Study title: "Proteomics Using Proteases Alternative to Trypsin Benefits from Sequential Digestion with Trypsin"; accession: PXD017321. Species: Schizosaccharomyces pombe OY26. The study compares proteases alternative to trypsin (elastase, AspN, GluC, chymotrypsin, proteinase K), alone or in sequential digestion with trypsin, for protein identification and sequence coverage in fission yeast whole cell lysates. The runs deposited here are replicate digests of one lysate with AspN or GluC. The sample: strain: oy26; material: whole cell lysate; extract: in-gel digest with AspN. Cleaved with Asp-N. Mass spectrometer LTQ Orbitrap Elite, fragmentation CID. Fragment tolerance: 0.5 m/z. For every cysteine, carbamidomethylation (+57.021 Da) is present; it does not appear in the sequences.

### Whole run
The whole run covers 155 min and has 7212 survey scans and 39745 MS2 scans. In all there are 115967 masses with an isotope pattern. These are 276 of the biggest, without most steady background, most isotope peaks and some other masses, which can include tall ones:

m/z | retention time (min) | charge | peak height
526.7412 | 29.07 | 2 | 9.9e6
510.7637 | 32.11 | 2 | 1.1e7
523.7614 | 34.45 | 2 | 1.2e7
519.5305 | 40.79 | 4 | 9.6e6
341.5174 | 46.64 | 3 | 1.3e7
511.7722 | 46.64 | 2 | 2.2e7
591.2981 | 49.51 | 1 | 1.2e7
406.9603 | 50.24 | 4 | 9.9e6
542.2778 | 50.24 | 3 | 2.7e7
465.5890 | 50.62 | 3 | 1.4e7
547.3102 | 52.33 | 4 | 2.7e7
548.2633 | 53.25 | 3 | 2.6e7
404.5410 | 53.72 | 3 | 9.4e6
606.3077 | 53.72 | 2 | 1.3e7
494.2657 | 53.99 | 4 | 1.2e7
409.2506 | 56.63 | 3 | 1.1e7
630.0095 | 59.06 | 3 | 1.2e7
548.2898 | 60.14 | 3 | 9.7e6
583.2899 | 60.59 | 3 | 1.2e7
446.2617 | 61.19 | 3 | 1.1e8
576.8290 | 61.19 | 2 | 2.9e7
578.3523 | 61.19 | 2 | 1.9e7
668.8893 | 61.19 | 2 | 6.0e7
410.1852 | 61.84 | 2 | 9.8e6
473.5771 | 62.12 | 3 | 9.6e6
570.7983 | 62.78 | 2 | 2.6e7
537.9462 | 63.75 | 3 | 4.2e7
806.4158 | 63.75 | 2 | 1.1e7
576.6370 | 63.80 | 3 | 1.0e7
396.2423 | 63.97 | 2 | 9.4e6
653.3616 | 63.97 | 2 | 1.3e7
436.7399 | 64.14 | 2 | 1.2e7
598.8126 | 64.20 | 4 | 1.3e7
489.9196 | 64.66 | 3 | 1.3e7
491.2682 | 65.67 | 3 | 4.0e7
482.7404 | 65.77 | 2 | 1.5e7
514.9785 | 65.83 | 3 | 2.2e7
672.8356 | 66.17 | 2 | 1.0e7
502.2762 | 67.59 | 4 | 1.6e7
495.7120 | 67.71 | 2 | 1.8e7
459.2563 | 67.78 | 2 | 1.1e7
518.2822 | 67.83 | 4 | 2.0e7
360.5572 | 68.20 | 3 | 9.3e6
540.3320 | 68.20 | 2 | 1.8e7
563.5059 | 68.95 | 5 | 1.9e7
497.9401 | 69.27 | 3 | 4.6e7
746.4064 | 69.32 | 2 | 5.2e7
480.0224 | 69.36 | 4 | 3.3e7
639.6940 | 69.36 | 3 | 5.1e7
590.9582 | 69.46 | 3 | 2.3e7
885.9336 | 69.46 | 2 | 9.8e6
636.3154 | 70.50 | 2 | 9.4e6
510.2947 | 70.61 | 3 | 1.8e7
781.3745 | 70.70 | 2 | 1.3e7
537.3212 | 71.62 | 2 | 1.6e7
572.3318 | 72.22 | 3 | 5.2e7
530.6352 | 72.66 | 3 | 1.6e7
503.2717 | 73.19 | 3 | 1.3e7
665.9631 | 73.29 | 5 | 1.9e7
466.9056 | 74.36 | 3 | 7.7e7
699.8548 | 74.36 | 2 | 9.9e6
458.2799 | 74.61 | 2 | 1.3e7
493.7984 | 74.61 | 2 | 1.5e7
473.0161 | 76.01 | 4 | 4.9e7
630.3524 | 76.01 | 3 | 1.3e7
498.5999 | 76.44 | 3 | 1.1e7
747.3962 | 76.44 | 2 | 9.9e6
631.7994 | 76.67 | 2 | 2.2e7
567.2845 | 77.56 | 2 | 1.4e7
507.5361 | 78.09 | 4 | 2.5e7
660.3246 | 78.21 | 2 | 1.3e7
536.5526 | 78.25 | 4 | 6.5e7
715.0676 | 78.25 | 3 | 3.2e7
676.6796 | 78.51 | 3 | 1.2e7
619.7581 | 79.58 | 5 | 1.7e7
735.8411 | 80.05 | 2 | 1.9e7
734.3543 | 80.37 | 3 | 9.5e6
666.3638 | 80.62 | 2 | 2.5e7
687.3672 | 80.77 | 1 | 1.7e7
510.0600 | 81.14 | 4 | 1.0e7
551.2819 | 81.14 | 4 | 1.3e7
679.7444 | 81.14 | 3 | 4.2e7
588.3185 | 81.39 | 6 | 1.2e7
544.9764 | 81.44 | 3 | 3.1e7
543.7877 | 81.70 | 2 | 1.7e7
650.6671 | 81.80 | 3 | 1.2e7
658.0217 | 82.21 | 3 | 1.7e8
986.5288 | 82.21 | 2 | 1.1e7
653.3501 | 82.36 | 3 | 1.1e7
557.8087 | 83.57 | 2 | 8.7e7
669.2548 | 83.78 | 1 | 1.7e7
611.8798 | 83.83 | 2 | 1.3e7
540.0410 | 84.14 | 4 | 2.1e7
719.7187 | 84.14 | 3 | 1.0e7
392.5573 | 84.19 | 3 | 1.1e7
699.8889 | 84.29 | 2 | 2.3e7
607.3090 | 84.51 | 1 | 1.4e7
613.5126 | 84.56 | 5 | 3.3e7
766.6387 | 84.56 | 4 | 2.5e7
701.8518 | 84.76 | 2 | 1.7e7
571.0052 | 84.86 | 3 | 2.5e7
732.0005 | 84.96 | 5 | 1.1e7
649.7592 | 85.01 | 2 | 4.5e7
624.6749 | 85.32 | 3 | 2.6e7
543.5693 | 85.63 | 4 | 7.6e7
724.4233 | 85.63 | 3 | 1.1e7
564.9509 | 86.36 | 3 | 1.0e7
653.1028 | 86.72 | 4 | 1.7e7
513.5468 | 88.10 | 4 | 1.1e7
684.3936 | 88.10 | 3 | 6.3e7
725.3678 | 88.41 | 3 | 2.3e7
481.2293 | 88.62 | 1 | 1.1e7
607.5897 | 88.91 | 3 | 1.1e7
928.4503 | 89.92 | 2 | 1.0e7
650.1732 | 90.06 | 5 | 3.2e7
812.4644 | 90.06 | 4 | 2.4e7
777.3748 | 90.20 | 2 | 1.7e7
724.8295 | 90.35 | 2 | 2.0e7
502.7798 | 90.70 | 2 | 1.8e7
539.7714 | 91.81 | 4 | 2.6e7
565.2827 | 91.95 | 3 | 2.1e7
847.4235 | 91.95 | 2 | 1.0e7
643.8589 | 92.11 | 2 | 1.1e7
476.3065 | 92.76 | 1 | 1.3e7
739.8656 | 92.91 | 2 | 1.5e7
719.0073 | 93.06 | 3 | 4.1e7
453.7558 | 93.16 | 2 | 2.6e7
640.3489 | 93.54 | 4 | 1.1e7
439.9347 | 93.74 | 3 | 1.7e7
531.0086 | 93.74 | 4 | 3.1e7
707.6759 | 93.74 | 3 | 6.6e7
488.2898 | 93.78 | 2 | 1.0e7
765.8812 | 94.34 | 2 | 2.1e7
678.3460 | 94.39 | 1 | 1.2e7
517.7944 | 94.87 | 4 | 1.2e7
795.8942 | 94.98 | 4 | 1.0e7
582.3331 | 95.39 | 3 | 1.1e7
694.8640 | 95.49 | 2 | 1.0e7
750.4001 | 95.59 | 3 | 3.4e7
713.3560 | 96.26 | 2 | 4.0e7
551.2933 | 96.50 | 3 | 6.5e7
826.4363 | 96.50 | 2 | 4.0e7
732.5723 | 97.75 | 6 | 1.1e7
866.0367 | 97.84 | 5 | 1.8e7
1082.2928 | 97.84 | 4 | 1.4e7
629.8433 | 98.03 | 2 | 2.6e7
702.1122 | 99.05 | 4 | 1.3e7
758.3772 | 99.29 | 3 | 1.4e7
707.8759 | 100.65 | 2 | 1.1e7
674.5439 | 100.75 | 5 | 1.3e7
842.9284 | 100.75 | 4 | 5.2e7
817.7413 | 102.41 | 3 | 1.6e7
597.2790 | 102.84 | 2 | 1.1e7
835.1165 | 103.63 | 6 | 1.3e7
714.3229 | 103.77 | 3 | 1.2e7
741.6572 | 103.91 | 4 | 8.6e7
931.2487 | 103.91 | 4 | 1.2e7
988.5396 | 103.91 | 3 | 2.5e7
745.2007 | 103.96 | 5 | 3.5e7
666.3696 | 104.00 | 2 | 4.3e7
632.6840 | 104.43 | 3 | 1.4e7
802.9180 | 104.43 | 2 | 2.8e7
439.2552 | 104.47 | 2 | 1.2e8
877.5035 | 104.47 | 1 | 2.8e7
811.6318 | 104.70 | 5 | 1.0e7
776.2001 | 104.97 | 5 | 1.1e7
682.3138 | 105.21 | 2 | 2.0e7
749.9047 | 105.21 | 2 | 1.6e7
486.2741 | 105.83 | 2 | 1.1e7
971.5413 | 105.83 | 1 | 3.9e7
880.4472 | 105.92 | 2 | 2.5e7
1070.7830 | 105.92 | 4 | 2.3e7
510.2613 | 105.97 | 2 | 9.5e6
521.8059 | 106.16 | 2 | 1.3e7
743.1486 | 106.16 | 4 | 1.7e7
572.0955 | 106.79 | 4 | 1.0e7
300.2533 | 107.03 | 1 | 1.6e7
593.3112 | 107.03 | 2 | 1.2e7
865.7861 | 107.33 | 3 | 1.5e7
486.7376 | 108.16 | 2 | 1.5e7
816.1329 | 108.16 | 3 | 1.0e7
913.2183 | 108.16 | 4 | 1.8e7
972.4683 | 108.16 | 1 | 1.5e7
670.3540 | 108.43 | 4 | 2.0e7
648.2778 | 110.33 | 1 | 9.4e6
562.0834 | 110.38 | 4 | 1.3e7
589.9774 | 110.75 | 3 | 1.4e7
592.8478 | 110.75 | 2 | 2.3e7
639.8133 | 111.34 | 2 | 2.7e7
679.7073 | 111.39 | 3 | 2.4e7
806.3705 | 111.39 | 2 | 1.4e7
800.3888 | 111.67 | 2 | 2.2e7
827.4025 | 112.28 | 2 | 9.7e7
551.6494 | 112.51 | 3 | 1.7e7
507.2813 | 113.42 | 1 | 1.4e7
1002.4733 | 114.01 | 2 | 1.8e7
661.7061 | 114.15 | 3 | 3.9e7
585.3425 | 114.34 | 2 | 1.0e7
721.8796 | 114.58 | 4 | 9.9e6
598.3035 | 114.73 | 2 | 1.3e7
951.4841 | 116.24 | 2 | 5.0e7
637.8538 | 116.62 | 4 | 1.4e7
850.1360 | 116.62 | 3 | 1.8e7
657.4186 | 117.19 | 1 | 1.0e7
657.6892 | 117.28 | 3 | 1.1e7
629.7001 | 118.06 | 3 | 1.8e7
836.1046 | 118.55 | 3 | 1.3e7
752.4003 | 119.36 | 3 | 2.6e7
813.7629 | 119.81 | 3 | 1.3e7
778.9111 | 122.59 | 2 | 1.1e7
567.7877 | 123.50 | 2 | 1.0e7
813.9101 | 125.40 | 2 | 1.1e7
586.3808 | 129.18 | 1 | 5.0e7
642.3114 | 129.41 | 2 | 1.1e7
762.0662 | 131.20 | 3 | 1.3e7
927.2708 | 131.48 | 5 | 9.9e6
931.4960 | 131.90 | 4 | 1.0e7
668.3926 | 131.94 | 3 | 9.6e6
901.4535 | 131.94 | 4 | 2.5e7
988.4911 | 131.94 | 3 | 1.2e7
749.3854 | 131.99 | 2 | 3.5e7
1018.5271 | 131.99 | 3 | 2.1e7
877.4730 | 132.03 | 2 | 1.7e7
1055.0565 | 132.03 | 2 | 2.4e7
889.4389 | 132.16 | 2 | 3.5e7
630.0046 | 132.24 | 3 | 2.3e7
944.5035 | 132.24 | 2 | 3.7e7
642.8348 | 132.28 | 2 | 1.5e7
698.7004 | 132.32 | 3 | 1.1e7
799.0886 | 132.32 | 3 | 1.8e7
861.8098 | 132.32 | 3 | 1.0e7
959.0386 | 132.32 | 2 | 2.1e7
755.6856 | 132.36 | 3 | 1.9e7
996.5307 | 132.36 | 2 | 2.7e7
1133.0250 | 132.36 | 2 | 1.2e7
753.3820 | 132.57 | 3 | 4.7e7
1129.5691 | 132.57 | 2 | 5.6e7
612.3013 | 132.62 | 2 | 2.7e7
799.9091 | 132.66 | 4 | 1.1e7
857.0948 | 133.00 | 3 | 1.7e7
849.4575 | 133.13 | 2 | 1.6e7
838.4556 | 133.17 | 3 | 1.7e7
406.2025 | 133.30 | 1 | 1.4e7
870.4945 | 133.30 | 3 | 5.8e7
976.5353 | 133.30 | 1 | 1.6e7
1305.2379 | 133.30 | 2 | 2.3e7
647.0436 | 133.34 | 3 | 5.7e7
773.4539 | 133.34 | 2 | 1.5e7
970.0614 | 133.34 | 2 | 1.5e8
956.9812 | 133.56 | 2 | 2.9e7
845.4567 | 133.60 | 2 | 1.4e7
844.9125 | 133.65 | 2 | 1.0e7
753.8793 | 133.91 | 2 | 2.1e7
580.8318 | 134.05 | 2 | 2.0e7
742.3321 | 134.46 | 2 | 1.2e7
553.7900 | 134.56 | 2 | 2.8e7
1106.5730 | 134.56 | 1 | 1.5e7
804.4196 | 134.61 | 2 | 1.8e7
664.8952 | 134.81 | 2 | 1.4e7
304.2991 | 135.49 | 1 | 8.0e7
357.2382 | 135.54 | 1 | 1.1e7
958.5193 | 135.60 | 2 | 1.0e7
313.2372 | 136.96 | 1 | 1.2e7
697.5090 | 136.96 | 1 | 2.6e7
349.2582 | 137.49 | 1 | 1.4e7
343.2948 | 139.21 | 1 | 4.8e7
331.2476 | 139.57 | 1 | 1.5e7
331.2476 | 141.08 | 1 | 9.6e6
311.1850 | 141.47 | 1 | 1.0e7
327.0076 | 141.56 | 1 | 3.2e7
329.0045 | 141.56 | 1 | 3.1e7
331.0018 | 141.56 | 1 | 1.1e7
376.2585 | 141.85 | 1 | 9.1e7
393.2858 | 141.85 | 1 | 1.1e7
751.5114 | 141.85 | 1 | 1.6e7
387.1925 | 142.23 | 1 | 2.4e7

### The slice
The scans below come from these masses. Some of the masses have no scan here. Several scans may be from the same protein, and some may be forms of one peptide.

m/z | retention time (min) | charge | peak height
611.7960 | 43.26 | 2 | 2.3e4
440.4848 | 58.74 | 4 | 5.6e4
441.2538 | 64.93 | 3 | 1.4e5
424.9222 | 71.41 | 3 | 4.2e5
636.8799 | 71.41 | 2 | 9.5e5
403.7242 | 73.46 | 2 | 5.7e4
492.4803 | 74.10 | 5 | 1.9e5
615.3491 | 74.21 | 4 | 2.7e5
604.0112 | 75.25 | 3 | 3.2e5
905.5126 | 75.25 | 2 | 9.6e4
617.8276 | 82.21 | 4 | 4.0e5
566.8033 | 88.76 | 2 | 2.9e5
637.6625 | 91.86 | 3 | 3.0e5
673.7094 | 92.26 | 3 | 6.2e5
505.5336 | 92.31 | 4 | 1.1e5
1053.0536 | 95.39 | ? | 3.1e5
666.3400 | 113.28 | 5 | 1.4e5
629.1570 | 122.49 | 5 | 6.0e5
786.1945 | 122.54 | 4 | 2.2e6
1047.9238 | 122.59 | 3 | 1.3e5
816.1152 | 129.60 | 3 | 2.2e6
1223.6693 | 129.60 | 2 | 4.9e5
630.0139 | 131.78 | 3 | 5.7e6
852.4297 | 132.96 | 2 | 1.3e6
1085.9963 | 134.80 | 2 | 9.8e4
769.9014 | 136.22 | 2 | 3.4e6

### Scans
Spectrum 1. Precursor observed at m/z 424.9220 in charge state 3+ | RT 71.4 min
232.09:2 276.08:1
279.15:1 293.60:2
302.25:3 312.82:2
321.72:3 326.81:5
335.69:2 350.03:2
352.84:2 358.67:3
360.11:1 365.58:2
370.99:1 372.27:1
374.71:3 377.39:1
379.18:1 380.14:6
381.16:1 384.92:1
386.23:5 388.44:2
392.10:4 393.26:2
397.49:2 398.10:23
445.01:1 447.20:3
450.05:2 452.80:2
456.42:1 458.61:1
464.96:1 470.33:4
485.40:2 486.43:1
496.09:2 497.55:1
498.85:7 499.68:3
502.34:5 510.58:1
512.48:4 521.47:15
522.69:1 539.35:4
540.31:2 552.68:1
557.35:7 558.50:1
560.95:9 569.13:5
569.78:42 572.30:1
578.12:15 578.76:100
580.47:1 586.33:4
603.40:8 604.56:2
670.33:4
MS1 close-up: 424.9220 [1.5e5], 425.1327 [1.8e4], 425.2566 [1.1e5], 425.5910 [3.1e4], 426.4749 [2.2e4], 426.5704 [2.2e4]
Peptide: DKLLSLTKAANV
How sure: 99%
Next best: none close
From: Large ribosomal subunit protein P1A (rpp101, P17476) (or a close relative)
Matched peaks:
- 232.09: y2
- 502.34: y5
- 603.40: y6
- 302.25: y6^2
- 470.33: b4
- 557.35: b5
- 335.69: b6^2
- 521.47: b10^2
- 578.76: b11^2
- 539.35: b5-H2O
- 569.78: b11-H2O^2 or b11-NH3^2
- 540.31: b5-H2O+i
- 558.50: b5+i
- 604.56: y6+i

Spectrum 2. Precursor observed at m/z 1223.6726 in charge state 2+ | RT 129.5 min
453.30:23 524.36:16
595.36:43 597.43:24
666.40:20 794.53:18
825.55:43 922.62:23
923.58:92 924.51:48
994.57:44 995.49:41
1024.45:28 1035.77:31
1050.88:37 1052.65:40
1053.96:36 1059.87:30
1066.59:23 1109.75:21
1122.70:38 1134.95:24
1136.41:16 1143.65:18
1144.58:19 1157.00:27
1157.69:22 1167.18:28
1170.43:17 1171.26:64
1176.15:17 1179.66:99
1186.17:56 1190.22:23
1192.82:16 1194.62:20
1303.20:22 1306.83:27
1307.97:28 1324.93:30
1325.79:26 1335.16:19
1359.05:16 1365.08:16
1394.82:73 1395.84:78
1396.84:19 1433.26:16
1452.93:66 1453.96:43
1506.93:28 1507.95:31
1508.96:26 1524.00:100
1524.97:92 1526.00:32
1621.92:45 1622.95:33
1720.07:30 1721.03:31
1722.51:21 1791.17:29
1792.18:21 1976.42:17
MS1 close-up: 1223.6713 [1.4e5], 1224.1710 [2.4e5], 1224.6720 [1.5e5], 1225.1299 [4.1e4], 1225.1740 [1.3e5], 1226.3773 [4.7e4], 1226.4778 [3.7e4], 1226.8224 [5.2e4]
Peptide: DLKELLLNIGSGAGAAPVAGGAAAPAAA
How sure: 99%
Next best: none close
From: Large ribosomal subunit protein P1A (rpp101, P17476)
Matched peaks:
- 923.58: y12
- 994.57: y13
- 1122.70: y15
- 1394.82: y19
- 1507.95: y20
- 1621.92: y21
- 825.55: b7
- 1052.65: b9
- 1109.75: b10
- 1324.93: b13
- 1452.93: b15
- 1524.00: b16
- 1720.07: b18
- 1791.17: b19
- 1024.45: b23^2
- 1059.87: b24^2
- 453.30: y6-H2O
- 524.36: y7-H2O
- 922.62: b8-NH3
- 1035.77: b9-NH3
- 1306.83: b13-H2O
- 1506.93: b16-NH3
- 924.51: y12+i
- 1325.79: b13+i
- 1395.84: y19+i
- 1453.96: b15+i
- 1508.96: y20+i
- 1524.97: b16+i
- 1622.95: y21+i
- 1721.03: b18+i
- 1792.18: b19+i

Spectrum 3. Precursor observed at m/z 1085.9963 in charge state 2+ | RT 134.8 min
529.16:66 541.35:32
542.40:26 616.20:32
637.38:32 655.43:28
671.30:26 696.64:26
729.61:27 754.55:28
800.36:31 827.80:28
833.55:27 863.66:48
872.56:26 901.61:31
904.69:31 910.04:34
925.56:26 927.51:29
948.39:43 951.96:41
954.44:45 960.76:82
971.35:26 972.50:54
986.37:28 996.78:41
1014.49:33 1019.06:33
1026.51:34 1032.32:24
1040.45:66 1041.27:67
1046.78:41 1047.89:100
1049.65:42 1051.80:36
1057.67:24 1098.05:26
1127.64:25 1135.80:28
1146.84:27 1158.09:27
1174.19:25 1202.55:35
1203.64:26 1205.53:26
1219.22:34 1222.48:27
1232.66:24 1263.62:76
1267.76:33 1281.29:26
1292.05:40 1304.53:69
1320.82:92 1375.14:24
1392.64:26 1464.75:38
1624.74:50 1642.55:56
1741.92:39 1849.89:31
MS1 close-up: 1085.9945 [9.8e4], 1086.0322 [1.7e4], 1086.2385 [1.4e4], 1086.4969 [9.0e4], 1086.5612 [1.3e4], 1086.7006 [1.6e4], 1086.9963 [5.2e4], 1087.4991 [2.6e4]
Peptide: DAATAVCGSGPAFVATMIEAMT
How sure: 90%
Next best: none close
From: Pyrroline-5-carboxylate reductase (pro3, Q9P7Y7)
Matched peaks:
- 1281.29: y12
- 1642.55: y16
- 1741.92: y17
- 529.16: b6
- 833.55: b9
- 1205.53: b13
- 1304.53: b14
- 1849.89: b19
- 671.30: b7-H2O

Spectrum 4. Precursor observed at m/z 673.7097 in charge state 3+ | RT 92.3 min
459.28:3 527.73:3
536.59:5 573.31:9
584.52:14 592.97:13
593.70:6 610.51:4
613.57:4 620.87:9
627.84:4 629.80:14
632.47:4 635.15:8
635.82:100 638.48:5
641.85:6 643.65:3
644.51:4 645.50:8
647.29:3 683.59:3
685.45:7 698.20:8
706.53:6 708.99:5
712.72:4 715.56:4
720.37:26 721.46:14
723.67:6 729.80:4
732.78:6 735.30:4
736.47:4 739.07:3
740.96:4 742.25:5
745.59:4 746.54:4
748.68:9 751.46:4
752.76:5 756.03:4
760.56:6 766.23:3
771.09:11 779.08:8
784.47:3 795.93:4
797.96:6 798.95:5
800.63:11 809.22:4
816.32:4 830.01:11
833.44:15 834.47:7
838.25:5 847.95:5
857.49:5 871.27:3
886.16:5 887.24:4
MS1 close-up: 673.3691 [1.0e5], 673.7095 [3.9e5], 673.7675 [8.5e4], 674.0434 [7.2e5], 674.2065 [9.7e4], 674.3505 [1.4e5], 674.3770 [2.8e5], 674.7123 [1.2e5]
Peptide: DPLYRVLNSKIFNLNRG
How sure: 99%
Next best: none close
From: SH3 domain-containing protein PJ696.02 (SPAPJ696.02, Q9URW6)
Matched peaks:
- 459.28: y4
- 573.31: y5
- 720.37: y6
- 833.44: y7
- 635.82: y16^3
- 857.49: b7
- 721.46: y6+i
- 834.47: y7+i

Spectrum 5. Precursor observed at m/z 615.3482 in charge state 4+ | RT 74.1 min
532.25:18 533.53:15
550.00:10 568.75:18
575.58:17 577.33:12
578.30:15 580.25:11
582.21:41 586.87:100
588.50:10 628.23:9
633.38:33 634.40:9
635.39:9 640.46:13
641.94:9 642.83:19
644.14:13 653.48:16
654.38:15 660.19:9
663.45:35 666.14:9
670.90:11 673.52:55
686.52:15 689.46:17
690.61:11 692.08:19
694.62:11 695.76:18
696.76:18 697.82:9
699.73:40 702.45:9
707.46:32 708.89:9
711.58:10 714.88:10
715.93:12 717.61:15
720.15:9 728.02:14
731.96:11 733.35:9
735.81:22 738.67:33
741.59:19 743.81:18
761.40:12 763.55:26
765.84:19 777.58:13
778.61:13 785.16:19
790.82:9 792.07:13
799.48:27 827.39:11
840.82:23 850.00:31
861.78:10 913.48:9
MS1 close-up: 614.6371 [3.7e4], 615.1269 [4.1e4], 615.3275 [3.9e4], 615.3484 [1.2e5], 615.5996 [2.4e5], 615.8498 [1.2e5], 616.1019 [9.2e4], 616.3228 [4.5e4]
Peptide: DGKIRSTIARGIEQATKTASGLGK
How sure: 90%
Next best: none close
From: Pyrroline-5-carboxylate reductase (pro3, Q9P7Y7)
Matched peaks:
- 532.25: y6
- 633.38: y7
- 761.40: y8
- 699.73: b13^2
- 763.55: b14^2
- 634.40: y7+i

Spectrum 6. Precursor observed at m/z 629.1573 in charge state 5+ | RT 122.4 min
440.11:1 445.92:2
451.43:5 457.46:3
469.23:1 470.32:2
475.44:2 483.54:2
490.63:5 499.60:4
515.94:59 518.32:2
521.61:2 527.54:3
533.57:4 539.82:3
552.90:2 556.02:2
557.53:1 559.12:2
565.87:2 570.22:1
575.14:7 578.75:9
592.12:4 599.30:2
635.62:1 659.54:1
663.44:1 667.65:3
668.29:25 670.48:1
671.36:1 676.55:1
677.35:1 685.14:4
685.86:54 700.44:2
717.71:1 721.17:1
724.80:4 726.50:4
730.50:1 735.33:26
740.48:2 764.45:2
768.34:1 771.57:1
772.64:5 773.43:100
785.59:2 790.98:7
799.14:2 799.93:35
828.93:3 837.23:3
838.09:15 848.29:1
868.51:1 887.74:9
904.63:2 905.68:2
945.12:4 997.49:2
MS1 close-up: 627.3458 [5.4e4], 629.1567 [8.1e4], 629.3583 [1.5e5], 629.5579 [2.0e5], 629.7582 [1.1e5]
Peptide: DKLLSLTKAANVDVEPIWATIFAKALEGK
How sure: 90%
Next best: none close
From: Large ribosomal subunit protein P1A (rpp101, P17476) (or a close relative)
Matched peaks:
- 668.29: y12^2
- 773.43: y14^2
- 515.94: y14^3
- 470.32: b4
- 578.75: b11^2
- 685.86: b13^2
- 735.33: b14^2
- 799.93: b15^2
- 904.63: b17^2

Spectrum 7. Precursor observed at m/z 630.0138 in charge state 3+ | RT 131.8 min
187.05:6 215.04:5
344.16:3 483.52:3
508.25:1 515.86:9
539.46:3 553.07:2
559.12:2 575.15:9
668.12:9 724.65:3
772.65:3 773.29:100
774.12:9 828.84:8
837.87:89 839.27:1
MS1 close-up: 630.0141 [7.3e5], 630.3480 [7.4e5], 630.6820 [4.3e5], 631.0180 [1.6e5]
Compared with scan 6, the neutral mass is about 1253.73 Da lighter. The peaks in common include scan 6's y12^2, y14^2 and y14^3.
Peptide: DVEPIWATIFAKALEGK
How sure: 90%
Next best: none close
From: Large ribosomal subunit protein P1A (rpp101, P17476) (or a close relative)
Matched peaks:
- 539.46: y10^2
- 575.15: y11^2
- 668.12: y12^2
- 724.65: y13^2
- 483.52: y13^3
- 773.29: y14^2
- 515.86: y14^3
- 837.87: y15^2
- 215.04: b2
- 344.16: b3
- 828.84: y15-H2O^2 or y15-NH3^2

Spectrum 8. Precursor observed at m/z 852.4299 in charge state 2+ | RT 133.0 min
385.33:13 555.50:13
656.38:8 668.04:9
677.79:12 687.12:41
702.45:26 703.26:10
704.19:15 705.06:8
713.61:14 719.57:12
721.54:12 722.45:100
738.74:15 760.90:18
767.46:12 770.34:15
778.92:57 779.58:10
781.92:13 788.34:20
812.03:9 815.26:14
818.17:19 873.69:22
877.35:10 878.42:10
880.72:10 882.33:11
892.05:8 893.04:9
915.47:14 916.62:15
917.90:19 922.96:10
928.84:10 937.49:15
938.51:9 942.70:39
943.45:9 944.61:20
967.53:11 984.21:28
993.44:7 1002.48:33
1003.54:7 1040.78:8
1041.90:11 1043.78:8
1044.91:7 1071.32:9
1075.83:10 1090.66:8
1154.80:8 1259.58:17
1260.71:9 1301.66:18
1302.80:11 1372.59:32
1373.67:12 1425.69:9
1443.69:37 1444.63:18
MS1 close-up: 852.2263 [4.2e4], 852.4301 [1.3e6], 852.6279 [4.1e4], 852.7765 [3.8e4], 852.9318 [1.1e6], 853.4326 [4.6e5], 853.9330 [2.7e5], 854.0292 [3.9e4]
Peptide: DVSTPAGCTISGLLALE
How sure: 90%
Next best: none close
From: Pyrroline-5-carboxylate reductase (pro3, Q9P7Y7)
Matched peaks:
- 702.45: y7
- 916.62: y9
- 1301.66: y13
- 788.34: b8
- 1002.48: b10
- 1259.58: b13
- 1372.59: b14
- 1443.69: b15
- 770.34: b8-H2O
- 1425.69: b15-H2O
- 703.26: y7+i
- 1003.54: b10+i
- 1260.71: b13+i
- 1302.80: y13+i
- 1373.67: b14+i
- 1444.63: b15+i

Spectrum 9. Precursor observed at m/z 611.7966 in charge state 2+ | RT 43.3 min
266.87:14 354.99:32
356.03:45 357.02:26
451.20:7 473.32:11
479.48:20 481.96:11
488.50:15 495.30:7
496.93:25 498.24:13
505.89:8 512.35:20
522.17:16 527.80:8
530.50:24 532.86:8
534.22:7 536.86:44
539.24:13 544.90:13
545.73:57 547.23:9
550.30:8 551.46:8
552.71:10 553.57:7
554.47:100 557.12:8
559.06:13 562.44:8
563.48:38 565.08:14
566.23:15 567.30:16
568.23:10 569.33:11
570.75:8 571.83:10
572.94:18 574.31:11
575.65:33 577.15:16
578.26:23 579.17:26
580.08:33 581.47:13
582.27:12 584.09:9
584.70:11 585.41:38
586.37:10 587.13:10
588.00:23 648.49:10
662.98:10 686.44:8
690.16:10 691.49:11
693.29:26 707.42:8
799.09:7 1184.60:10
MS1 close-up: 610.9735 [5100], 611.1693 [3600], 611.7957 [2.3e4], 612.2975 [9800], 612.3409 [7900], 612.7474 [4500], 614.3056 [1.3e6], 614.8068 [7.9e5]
Peptide: unassigned

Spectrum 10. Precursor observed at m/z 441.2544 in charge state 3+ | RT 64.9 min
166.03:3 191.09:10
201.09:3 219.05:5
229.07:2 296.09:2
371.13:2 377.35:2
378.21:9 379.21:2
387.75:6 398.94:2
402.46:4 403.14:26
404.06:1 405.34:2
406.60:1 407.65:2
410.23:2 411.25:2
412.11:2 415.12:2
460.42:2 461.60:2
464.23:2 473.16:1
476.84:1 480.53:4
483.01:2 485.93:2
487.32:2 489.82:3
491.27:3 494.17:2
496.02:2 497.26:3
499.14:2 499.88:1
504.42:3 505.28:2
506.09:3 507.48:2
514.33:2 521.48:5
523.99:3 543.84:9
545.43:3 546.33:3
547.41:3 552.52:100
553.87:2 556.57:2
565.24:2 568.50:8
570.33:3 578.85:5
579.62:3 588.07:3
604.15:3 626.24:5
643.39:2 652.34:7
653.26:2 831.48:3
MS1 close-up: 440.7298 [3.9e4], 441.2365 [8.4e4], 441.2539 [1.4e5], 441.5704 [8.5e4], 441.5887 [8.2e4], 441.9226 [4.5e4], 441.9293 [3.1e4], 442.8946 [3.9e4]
Peptide: AFGSKILNIGSKS
How sure: 99%
Next best: none close
From: Putative inorganic phosphate transporter C8E4.01c (SPBC8E4.01c, O42885)
Matched peaks:
- 378.21: y4
- 523.99: y10^2
- 552.52: y11^2
- 219.05: b2
- 201.09: b2-H2O
- 191.09: a2
- 379.21: y4+i

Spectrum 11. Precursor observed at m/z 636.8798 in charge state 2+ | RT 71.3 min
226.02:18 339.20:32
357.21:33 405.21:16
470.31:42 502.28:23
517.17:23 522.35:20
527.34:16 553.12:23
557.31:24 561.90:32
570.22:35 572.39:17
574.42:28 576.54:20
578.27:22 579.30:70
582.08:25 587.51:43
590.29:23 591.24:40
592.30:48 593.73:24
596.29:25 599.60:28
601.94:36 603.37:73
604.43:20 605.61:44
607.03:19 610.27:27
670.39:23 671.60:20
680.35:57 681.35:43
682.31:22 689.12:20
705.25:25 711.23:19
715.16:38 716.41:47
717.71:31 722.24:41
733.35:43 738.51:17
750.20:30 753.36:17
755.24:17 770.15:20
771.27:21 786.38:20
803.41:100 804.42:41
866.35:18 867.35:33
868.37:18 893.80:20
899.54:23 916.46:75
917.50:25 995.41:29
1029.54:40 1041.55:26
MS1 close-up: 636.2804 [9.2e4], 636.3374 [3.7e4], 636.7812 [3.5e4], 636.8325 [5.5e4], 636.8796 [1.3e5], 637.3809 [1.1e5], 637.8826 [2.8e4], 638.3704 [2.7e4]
Same neutral mass as scan 1, at another charge and at about the same time. The peaks in common include that scan's b4, b5, y5 and y6.
Peptide: DKLLSLTKAANV
How sure: 99%
Next best: none close
From: Large ribosomal subunit protein P1A (rpp101, P17476) (or a close relative)
Matched peaks:
- 502.28: y5
- 603.37: y6
- 716.41: y7
- 803.41: y8
- 916.46: y9
- 1029.54: y10
- 579.30: y11^2
- 357.21: b3
- 470.31: b4
- 557.31: b5
- 670.39: b6
- 899.54: b8
- 1041.55: b10
- 786.38: y8-NH3
- 226.02: b2-H2O
- 339.20: b3-H2O
- 753.36: b7-H2O
- 604.43: y6+i
- 804.42: y8+i
- 917.50: y9+i

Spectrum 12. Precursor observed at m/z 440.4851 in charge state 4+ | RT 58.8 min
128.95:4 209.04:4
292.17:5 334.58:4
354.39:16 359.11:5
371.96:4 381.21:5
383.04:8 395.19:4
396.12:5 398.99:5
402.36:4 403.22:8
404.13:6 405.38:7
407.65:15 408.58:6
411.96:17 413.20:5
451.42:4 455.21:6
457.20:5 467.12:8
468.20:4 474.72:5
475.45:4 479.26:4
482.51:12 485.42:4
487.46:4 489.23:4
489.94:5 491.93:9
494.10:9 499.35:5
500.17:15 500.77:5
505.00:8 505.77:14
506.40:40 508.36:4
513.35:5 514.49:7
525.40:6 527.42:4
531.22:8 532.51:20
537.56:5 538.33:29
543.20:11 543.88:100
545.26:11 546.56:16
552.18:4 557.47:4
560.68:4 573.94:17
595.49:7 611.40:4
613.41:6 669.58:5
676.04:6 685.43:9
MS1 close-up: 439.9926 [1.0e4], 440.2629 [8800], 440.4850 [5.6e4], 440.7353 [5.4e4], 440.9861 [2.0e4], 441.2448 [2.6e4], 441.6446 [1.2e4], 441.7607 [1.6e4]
Peptide: DKAGLKFEAERYGKF
How sure: 95%
Next best: none close
From: Respiratory supercomplex factor 2 homolog C1565.01 (rcf2, Q9P3B2)
Matched peaks:
- 573.94: y9^2
- 482.51: y12^3
- 506.40: y13^3
- 485.42: b5
- 613.41: b6
- 545.26: b10^2
- 685.43: y11-H2O^2
- 467.12: b5-H2O
- 500.17: y8^2 or y13-H2O^3

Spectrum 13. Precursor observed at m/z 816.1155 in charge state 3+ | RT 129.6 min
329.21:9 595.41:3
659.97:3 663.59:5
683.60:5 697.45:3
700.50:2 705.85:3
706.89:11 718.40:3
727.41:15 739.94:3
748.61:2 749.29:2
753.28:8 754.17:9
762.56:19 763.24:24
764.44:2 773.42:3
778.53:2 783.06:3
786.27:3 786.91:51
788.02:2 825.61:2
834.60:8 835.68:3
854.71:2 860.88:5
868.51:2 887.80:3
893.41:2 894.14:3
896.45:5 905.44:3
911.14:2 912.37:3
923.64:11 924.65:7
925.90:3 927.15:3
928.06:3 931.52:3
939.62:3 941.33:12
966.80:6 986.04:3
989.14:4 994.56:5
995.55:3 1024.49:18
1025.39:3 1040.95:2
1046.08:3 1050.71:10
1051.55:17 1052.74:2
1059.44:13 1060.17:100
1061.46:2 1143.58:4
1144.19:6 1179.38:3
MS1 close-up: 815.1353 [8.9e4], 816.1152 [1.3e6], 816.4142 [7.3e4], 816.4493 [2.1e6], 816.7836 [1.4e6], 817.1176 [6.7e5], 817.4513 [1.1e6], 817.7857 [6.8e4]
Same neutral mass as scan 2, at another charge and at about the same time. The peaks in common include scan 2's b7, b23^2, b24^2, y12 and y13.
Peptide: DLKELLLNIGSGAGAAPVAGGAAAPAAA
How sure: 90%
Next best: none close
From: Large ribosomal subunit protein P1A (rpp101, P17476)
Matched peaks:
- 329.21: y4
- 727.41: y10
- 923.64: y12
- 994.56: y13
- 825.61: b7
- 939.62: b8
- 762.56: b16^2
- 1024.49: b23^2
- 1059.44: b24^2
- 1050.71: b24-H2O^2
- 995.55: y13+i

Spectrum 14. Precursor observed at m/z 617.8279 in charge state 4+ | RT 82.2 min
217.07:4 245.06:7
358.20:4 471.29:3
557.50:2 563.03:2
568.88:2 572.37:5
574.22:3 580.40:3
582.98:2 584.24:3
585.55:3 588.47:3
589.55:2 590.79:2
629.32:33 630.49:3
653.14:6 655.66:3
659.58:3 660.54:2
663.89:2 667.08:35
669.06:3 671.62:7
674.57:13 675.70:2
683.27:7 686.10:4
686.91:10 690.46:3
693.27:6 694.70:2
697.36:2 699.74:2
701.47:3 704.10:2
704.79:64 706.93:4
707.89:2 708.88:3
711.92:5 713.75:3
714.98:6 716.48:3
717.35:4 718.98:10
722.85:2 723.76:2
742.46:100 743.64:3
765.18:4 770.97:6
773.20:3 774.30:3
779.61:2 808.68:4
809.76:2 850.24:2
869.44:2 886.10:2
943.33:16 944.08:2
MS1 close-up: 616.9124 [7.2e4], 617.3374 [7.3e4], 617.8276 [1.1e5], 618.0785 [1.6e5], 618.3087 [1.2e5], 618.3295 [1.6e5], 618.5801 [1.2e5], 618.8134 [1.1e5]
Peptide: DEIIIPNKFYACVKFPKEKE
How sure: 90%
Next best: none close
From: Pyrroline-5-carboxylate reductase (pro3, Q9P7Y7)
Matched peaks:
- 943.33: y15^2
- 629.32: y15^3
- 667.08: y16^3
- 704.79: y17^3
- 742.46: y18^3
- 245.06: b2
- 358.20: b3
- 471.29: b4
- 584.24: b5
- 217.07: a2

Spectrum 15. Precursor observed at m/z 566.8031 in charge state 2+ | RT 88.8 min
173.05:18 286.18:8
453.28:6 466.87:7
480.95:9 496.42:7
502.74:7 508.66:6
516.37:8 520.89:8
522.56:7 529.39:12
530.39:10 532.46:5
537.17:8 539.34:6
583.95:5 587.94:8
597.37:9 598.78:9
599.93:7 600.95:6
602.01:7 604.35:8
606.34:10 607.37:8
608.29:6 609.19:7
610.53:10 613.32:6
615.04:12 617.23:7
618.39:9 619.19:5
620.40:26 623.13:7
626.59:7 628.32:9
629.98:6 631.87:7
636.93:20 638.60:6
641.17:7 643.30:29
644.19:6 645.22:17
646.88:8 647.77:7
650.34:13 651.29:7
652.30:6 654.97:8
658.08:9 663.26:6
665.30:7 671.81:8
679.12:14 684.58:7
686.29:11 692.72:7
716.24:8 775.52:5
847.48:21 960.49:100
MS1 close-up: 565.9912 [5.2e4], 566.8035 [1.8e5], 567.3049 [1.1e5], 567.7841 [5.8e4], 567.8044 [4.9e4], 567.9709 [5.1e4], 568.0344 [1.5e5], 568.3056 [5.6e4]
Peptide: DLEARVYLPG
How sure: 95%
Next best: none close
From: C-8 sterol isomerase erg2 (erg2, P87113)
Matched peaks:
- 173.05: y2
- 286.18: y3
- 775.52: y7
- 847.48: b7
- 960.49: b8
- 480.95: b8^2
- 529.39: b9^2

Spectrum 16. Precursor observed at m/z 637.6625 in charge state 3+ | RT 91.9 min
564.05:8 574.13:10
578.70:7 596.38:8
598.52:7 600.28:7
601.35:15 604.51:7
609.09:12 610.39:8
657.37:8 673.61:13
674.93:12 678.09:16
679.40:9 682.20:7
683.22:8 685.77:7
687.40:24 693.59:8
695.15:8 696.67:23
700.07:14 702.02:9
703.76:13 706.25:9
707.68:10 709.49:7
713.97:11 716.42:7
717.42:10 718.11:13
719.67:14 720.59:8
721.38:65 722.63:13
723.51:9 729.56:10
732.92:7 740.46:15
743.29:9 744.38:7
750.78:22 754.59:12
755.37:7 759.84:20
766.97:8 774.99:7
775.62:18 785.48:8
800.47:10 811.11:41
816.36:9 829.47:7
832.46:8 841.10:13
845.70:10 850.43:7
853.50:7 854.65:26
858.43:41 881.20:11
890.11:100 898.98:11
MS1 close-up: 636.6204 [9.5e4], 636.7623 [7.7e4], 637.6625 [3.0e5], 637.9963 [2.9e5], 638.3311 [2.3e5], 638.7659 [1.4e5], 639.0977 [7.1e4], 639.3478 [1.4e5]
Peptide: DDYFTILRGRQLAASAN
How sure: 99%
Next best: none close
From: C-8 sterol isomerase erg2 (erg2, P87113)
Matched peaks:
- 841.10: y15^2
- 775.62: b13^2
- 811.11: b14^2
- 854.65: b15^2
- 890.11: b16^2
- 850.43: b7-H2O

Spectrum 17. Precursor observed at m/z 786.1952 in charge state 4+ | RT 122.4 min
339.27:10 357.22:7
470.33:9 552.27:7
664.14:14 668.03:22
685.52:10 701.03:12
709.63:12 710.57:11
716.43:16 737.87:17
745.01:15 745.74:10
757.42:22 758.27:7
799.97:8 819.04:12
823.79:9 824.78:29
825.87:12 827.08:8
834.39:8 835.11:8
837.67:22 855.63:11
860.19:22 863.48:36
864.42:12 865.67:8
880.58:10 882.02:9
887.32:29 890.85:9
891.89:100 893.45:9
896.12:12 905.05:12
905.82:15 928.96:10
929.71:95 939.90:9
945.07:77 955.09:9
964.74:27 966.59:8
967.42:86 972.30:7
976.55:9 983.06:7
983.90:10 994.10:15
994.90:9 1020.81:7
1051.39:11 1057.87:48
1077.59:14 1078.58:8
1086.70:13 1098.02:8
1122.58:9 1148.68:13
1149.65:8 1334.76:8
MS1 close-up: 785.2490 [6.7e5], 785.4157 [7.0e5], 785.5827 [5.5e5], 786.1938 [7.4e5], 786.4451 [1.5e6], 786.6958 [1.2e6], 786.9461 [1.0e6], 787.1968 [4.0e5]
Same neutral mass as scan 6, at another charge and at about the same time. Recurring here: scan 6's b4, b13^2 and y12^2.
Peptide: DKLLSLTKAANVDVEPIWATIFAKALEGK
How sure: 99%
Next best: none close
From: Large ribosomal subunit protein P1A (rpp101, P17476) (or a close relative)
Matched peaks:
- 716.43: y7
- 863.48: y8
- 976.55: y9
- 1077.59: y10
- 1148.68: y11
- 1334.76: y12
- 668.03: y12^2
- 837.67: y15^2
- 887.32: y16^2
- 994.10: y18^2
- 1051.39: y19^2
- 1086.70: y20^2
- 1122.58: y21^2
- 891.89: y25^3
- 357.22: b3
- 470.33: b4
- 685.52: b13^2
- 339.27: b3-H2O
- 864.42: y8+i
- 1078.58: y10+i
- 1149.65: y11+i

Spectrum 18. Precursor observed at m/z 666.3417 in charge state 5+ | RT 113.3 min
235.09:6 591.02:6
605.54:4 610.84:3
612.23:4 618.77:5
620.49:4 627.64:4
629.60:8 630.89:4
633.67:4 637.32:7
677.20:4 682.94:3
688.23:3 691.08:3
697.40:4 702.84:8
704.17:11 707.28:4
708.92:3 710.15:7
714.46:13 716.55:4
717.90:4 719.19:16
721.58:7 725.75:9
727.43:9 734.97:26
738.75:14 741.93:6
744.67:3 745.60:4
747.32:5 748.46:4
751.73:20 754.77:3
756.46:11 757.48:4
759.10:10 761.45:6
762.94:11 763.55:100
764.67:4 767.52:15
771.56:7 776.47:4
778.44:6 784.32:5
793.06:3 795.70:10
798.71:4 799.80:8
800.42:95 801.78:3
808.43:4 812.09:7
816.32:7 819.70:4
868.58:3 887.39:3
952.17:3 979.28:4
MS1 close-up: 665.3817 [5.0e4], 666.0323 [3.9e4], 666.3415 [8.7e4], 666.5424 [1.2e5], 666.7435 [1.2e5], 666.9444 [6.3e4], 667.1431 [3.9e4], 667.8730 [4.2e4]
Peptide: no peptide assigned

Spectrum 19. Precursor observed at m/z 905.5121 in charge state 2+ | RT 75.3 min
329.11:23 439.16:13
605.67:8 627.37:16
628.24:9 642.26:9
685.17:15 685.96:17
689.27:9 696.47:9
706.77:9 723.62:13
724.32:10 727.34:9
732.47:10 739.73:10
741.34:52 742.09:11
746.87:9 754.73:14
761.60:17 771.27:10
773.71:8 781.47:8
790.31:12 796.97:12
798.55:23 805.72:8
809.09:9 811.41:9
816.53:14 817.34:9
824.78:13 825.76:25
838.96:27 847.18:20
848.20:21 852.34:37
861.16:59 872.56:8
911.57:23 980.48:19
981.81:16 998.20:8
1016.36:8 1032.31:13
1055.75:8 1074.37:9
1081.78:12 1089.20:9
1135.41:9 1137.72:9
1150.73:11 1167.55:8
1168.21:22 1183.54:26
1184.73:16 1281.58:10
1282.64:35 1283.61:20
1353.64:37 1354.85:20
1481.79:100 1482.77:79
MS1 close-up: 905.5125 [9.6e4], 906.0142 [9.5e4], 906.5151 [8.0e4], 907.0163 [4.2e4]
Peptide: DITAKRLLSGQVAQPAAA
How sure: 99%
Next best: none close
From: SH3 domain-containing protein PJ696.02 (SPAPJ696.02, Q9URW6)
Matched peaks:
- 329.11: y4
- 627.37: y7
- 1281.58: y13
- 848.20: y17^2
- 685.17: b6
- 798.55: b7
- 911.57: b8
- 1055.75: b10
- 1183.54: b11
- 1282.64: b12
- 1353.64: b13
- 1481.79: b14
- 861.16: b17^2
- 439.16: y5-H2O
- 781.47: b7-NH3
- 980.48: b9-H2O
- 741.34: y15^2 or b14^2
- 1184.73: b11+i
- 1283.61: b12+i
- 1482.77: b14+i

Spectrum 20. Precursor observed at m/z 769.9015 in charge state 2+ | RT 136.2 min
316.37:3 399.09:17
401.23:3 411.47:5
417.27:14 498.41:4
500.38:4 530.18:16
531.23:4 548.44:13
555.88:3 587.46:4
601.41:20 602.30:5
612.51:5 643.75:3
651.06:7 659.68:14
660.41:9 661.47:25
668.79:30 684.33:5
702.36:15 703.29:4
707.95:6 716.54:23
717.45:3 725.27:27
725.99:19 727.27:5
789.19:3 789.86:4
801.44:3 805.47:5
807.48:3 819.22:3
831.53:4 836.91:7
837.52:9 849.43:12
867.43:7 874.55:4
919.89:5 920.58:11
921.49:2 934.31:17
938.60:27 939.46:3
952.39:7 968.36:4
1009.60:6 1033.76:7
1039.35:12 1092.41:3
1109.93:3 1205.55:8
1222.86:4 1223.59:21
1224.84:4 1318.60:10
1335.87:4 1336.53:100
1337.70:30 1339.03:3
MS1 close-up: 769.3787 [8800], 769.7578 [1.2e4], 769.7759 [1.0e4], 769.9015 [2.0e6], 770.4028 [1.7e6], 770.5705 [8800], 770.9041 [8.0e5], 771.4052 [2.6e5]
Peptide: [Acetyl]-SASELATSYSALILA
How sure: 99%
Next best: none close
From: Large ribosomal subunit protein P1A (rpp101, P17476) (or a close relative)
Matched peaks:
- 316.37: y3
- 500.38: y5
- 587.46: y6
- 837.52: y8
- 938.60: y9
- 1009.60: y10
- 417.27: b4
- 530.18: b5
- 601.41: b6
- 702.36: b7
- 789.19: b8
- 952.39: b9
- 1039.35: b10
- 1223.59: b12
- 1336.53: b13
- 411.47: y4-H2O
- 920.58: y9-H2O
- 399.09: b4-H2O
- 684.33: b7-H2O
- 934.31: b9-H2O
- 1092.41: b11-H2O
- 1205.55: b12-H2O
- 1318.60: b13-H2O
- 531.23: b5+i
- 602.30: b6+i
- 703.29: b7+i
- 921.49: y9-H2O+i
- 939.46: y9+i
- 1337.70: b13+i

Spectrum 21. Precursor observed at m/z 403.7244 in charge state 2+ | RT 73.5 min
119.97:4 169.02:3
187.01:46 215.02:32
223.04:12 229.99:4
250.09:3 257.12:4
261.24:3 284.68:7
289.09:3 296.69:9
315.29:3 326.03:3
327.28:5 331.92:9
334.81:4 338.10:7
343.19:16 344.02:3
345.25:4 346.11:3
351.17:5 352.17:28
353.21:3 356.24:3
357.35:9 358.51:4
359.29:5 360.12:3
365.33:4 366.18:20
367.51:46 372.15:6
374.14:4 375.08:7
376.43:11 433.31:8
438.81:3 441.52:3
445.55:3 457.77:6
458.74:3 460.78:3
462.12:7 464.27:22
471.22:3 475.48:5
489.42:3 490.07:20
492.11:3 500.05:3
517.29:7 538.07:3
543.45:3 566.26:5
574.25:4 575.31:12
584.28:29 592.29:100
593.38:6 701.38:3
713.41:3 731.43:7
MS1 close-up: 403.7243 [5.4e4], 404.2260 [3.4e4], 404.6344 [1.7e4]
Peptide: DVQKLFG
How sure: 99%
Next best: none close
From: Pyrroline-5-carboxylate reductase (pro3, Q9P7Y7)
Matched peaks:
- 223.04: y2
- 464.27: y4
- 592.29: y5
- 296.69: y5^2
- 215.02: b2
- 343.19: b3
- 471.22: b4
- 584.28: b5
- 731.43: b6
- 366.18: b6^2
- 575.31: y5-NH3
- 326.03: b3-NH3
- 566.26: b5-H2O
- 713.41: b6-H2O
- 187.01: a2
- 119.97: F immonium
- 593.38: y5+i

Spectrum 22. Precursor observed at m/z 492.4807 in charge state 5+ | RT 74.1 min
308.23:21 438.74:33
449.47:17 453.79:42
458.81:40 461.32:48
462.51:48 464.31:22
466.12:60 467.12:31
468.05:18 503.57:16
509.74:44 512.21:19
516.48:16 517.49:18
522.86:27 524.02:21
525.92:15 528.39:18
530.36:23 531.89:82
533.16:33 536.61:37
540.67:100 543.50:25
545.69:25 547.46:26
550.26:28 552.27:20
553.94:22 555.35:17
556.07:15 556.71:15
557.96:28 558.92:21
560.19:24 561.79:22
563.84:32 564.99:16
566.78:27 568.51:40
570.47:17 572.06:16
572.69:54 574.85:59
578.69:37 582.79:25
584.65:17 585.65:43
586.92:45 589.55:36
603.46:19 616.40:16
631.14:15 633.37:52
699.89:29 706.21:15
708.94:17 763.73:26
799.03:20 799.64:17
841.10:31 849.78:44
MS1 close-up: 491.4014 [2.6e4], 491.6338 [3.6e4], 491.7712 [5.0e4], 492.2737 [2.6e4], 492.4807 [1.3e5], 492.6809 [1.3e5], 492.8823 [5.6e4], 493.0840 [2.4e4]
Peptide: DGKIRSTIARGIEQATKTASGLGK
How sure: 90%
Next best: none close
From: Pyrroline-5-carboxylate reductase (pro3, Q9P7Y7)
Matched peaks:
- 461.32: y5
- 633.37: y7
- 570.47: b5
- 763.73: b14^2
- 799.03: b15^2
- 533.16: b15^3
- 849.78: b16^2

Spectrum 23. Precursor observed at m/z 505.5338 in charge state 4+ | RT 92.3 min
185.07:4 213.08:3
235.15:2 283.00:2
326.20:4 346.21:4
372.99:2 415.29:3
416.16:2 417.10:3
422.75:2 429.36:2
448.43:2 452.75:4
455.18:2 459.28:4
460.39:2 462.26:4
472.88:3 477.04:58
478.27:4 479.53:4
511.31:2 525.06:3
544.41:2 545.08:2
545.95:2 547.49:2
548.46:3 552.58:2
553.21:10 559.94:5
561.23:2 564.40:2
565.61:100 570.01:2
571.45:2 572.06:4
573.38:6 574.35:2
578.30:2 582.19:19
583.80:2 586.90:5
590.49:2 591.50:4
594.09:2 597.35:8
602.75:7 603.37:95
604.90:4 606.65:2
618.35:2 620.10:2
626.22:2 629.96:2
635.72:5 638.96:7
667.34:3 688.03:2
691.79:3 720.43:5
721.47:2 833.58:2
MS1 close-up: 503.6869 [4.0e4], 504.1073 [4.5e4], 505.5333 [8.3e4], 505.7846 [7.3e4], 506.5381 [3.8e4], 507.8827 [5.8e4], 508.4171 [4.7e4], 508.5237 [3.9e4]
Same neutral mass as scan 4, at another charge and at about the same time. Recurring here: that scan's y4, y5, y6 and y7.
Peptide: DPLYRVLNSKIFNLNRG
How sure: 99%
Next best: none close
From: SH3 domain-containing protein PJ696.02 (SPAPJ696.02, Q9URW6)
Matched peaks:
- 346.21: y3
- 459.28: y4
- 573.38: y5
- 720.43: y6
- 833.58: y7
- 582.19: y10^2
- 565.61: y14^3
- 603.37: y15^3
- 213.08: b2
- 326.20: b3
- 185.07: a2
- 460.39: y4+i
- 574.35: y5+i
- 721.47: y6+i

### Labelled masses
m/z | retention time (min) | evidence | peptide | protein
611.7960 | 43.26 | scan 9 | unassigned | -
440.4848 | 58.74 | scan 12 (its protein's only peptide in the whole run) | DKAGLKFEAERYGKF | rcf2 (rests on one peptide)
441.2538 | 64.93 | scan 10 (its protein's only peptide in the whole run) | AFGSKILNIGSKS | SPBC8E4.01c (rests on one peptide)
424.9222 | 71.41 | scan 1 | DKLLSLTKAANV | rpp101 (or a close relative)
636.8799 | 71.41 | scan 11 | DKLLSLTKAANV | rpp101 (or a close relative)
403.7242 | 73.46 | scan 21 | DVQKLFG | pro3
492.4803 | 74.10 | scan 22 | DGKIRSTIARGIEQATKTASGLGK | pro3
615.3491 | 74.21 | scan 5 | DGKIRSTIARGIEQATKTASGLGK | pro3
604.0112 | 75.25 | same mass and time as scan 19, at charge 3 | DITAKRLLSGQVAQPAAA | SPAPJ696.02
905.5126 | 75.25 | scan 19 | DITAKRLLSGQVAQPAAA | SPAPJ696.02
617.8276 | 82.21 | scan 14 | DEIIIPNKFYACVKFPKEKE | pro3
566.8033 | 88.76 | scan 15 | DLEARVYLPG | erg2
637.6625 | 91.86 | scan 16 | DDYFTILRGRQLAASAN | erg2
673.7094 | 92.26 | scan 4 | DPLYRVLNSKIFNLNRG | SPAPJ696.02
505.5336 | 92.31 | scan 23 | DPLYRVLNSKIFNLNRG | SPAPJ696.02
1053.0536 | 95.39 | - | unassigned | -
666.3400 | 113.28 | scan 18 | unassigned | -
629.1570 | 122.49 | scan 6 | DKLLSLTKAANVDVEPIWATIFAKALEGK | rpp101 (or a close relative)
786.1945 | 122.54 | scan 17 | DKLLSLTKAANVDVEPIWATIFAKALEGK | rpp101 (or a close relative)
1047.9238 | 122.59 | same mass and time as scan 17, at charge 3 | DKLLSLTKAANVDVEPIWATIFAKALEGK | rpp101 (or a close relative)
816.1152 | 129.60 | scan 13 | DLKELLLNIGSGAGAAPVAGGAAAPAAA | rpp101
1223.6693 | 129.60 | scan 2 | DLKELLLNIGSGAGAAPVAGGAAAPAAA | rpp101
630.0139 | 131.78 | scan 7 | DVEPIWATIFAKALEGK | rpp101 (or a close relative)
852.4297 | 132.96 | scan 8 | DVSTPAGCTISGLLALE | pro3
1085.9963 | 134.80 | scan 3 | DAATAVCGSGPAFVATMIEAMT | pro3
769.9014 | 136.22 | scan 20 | [Acetyl]-SASELATSYSALILA | rpp101 (or a close relative)

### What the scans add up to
- Scans 1, 2, 6, 7, 11, 13, 17 and 20: 5 peptides of Large ribosomal subunit protein P1A (rpp101, P17476). These scans cover residues 2-16 and 25-81 of its 109 residues. 4 of the peptides could also come from a close relative.
- Scans 3, 5, 8, 14, 21 and 22: 5 peptides of Pyrroline-5-carboxylate reductase (pro3, Q9P7Y7). These scans cover residues 33-59, 181-202 and 242-282 of its 282 residues.
- Scans 4, 19 and 23: 2 peptides of SH3 domain-containing protein PJ696.02 (SPAPJ696.02, Q9URW6). These scans cover residues 187-221 of its 430 residues.
- Scans 15 and 16: 2 peptides of C-8 sterol isomerase erg2 (erg2, P87113). These scans cover residues 121-147 of its 219 residues.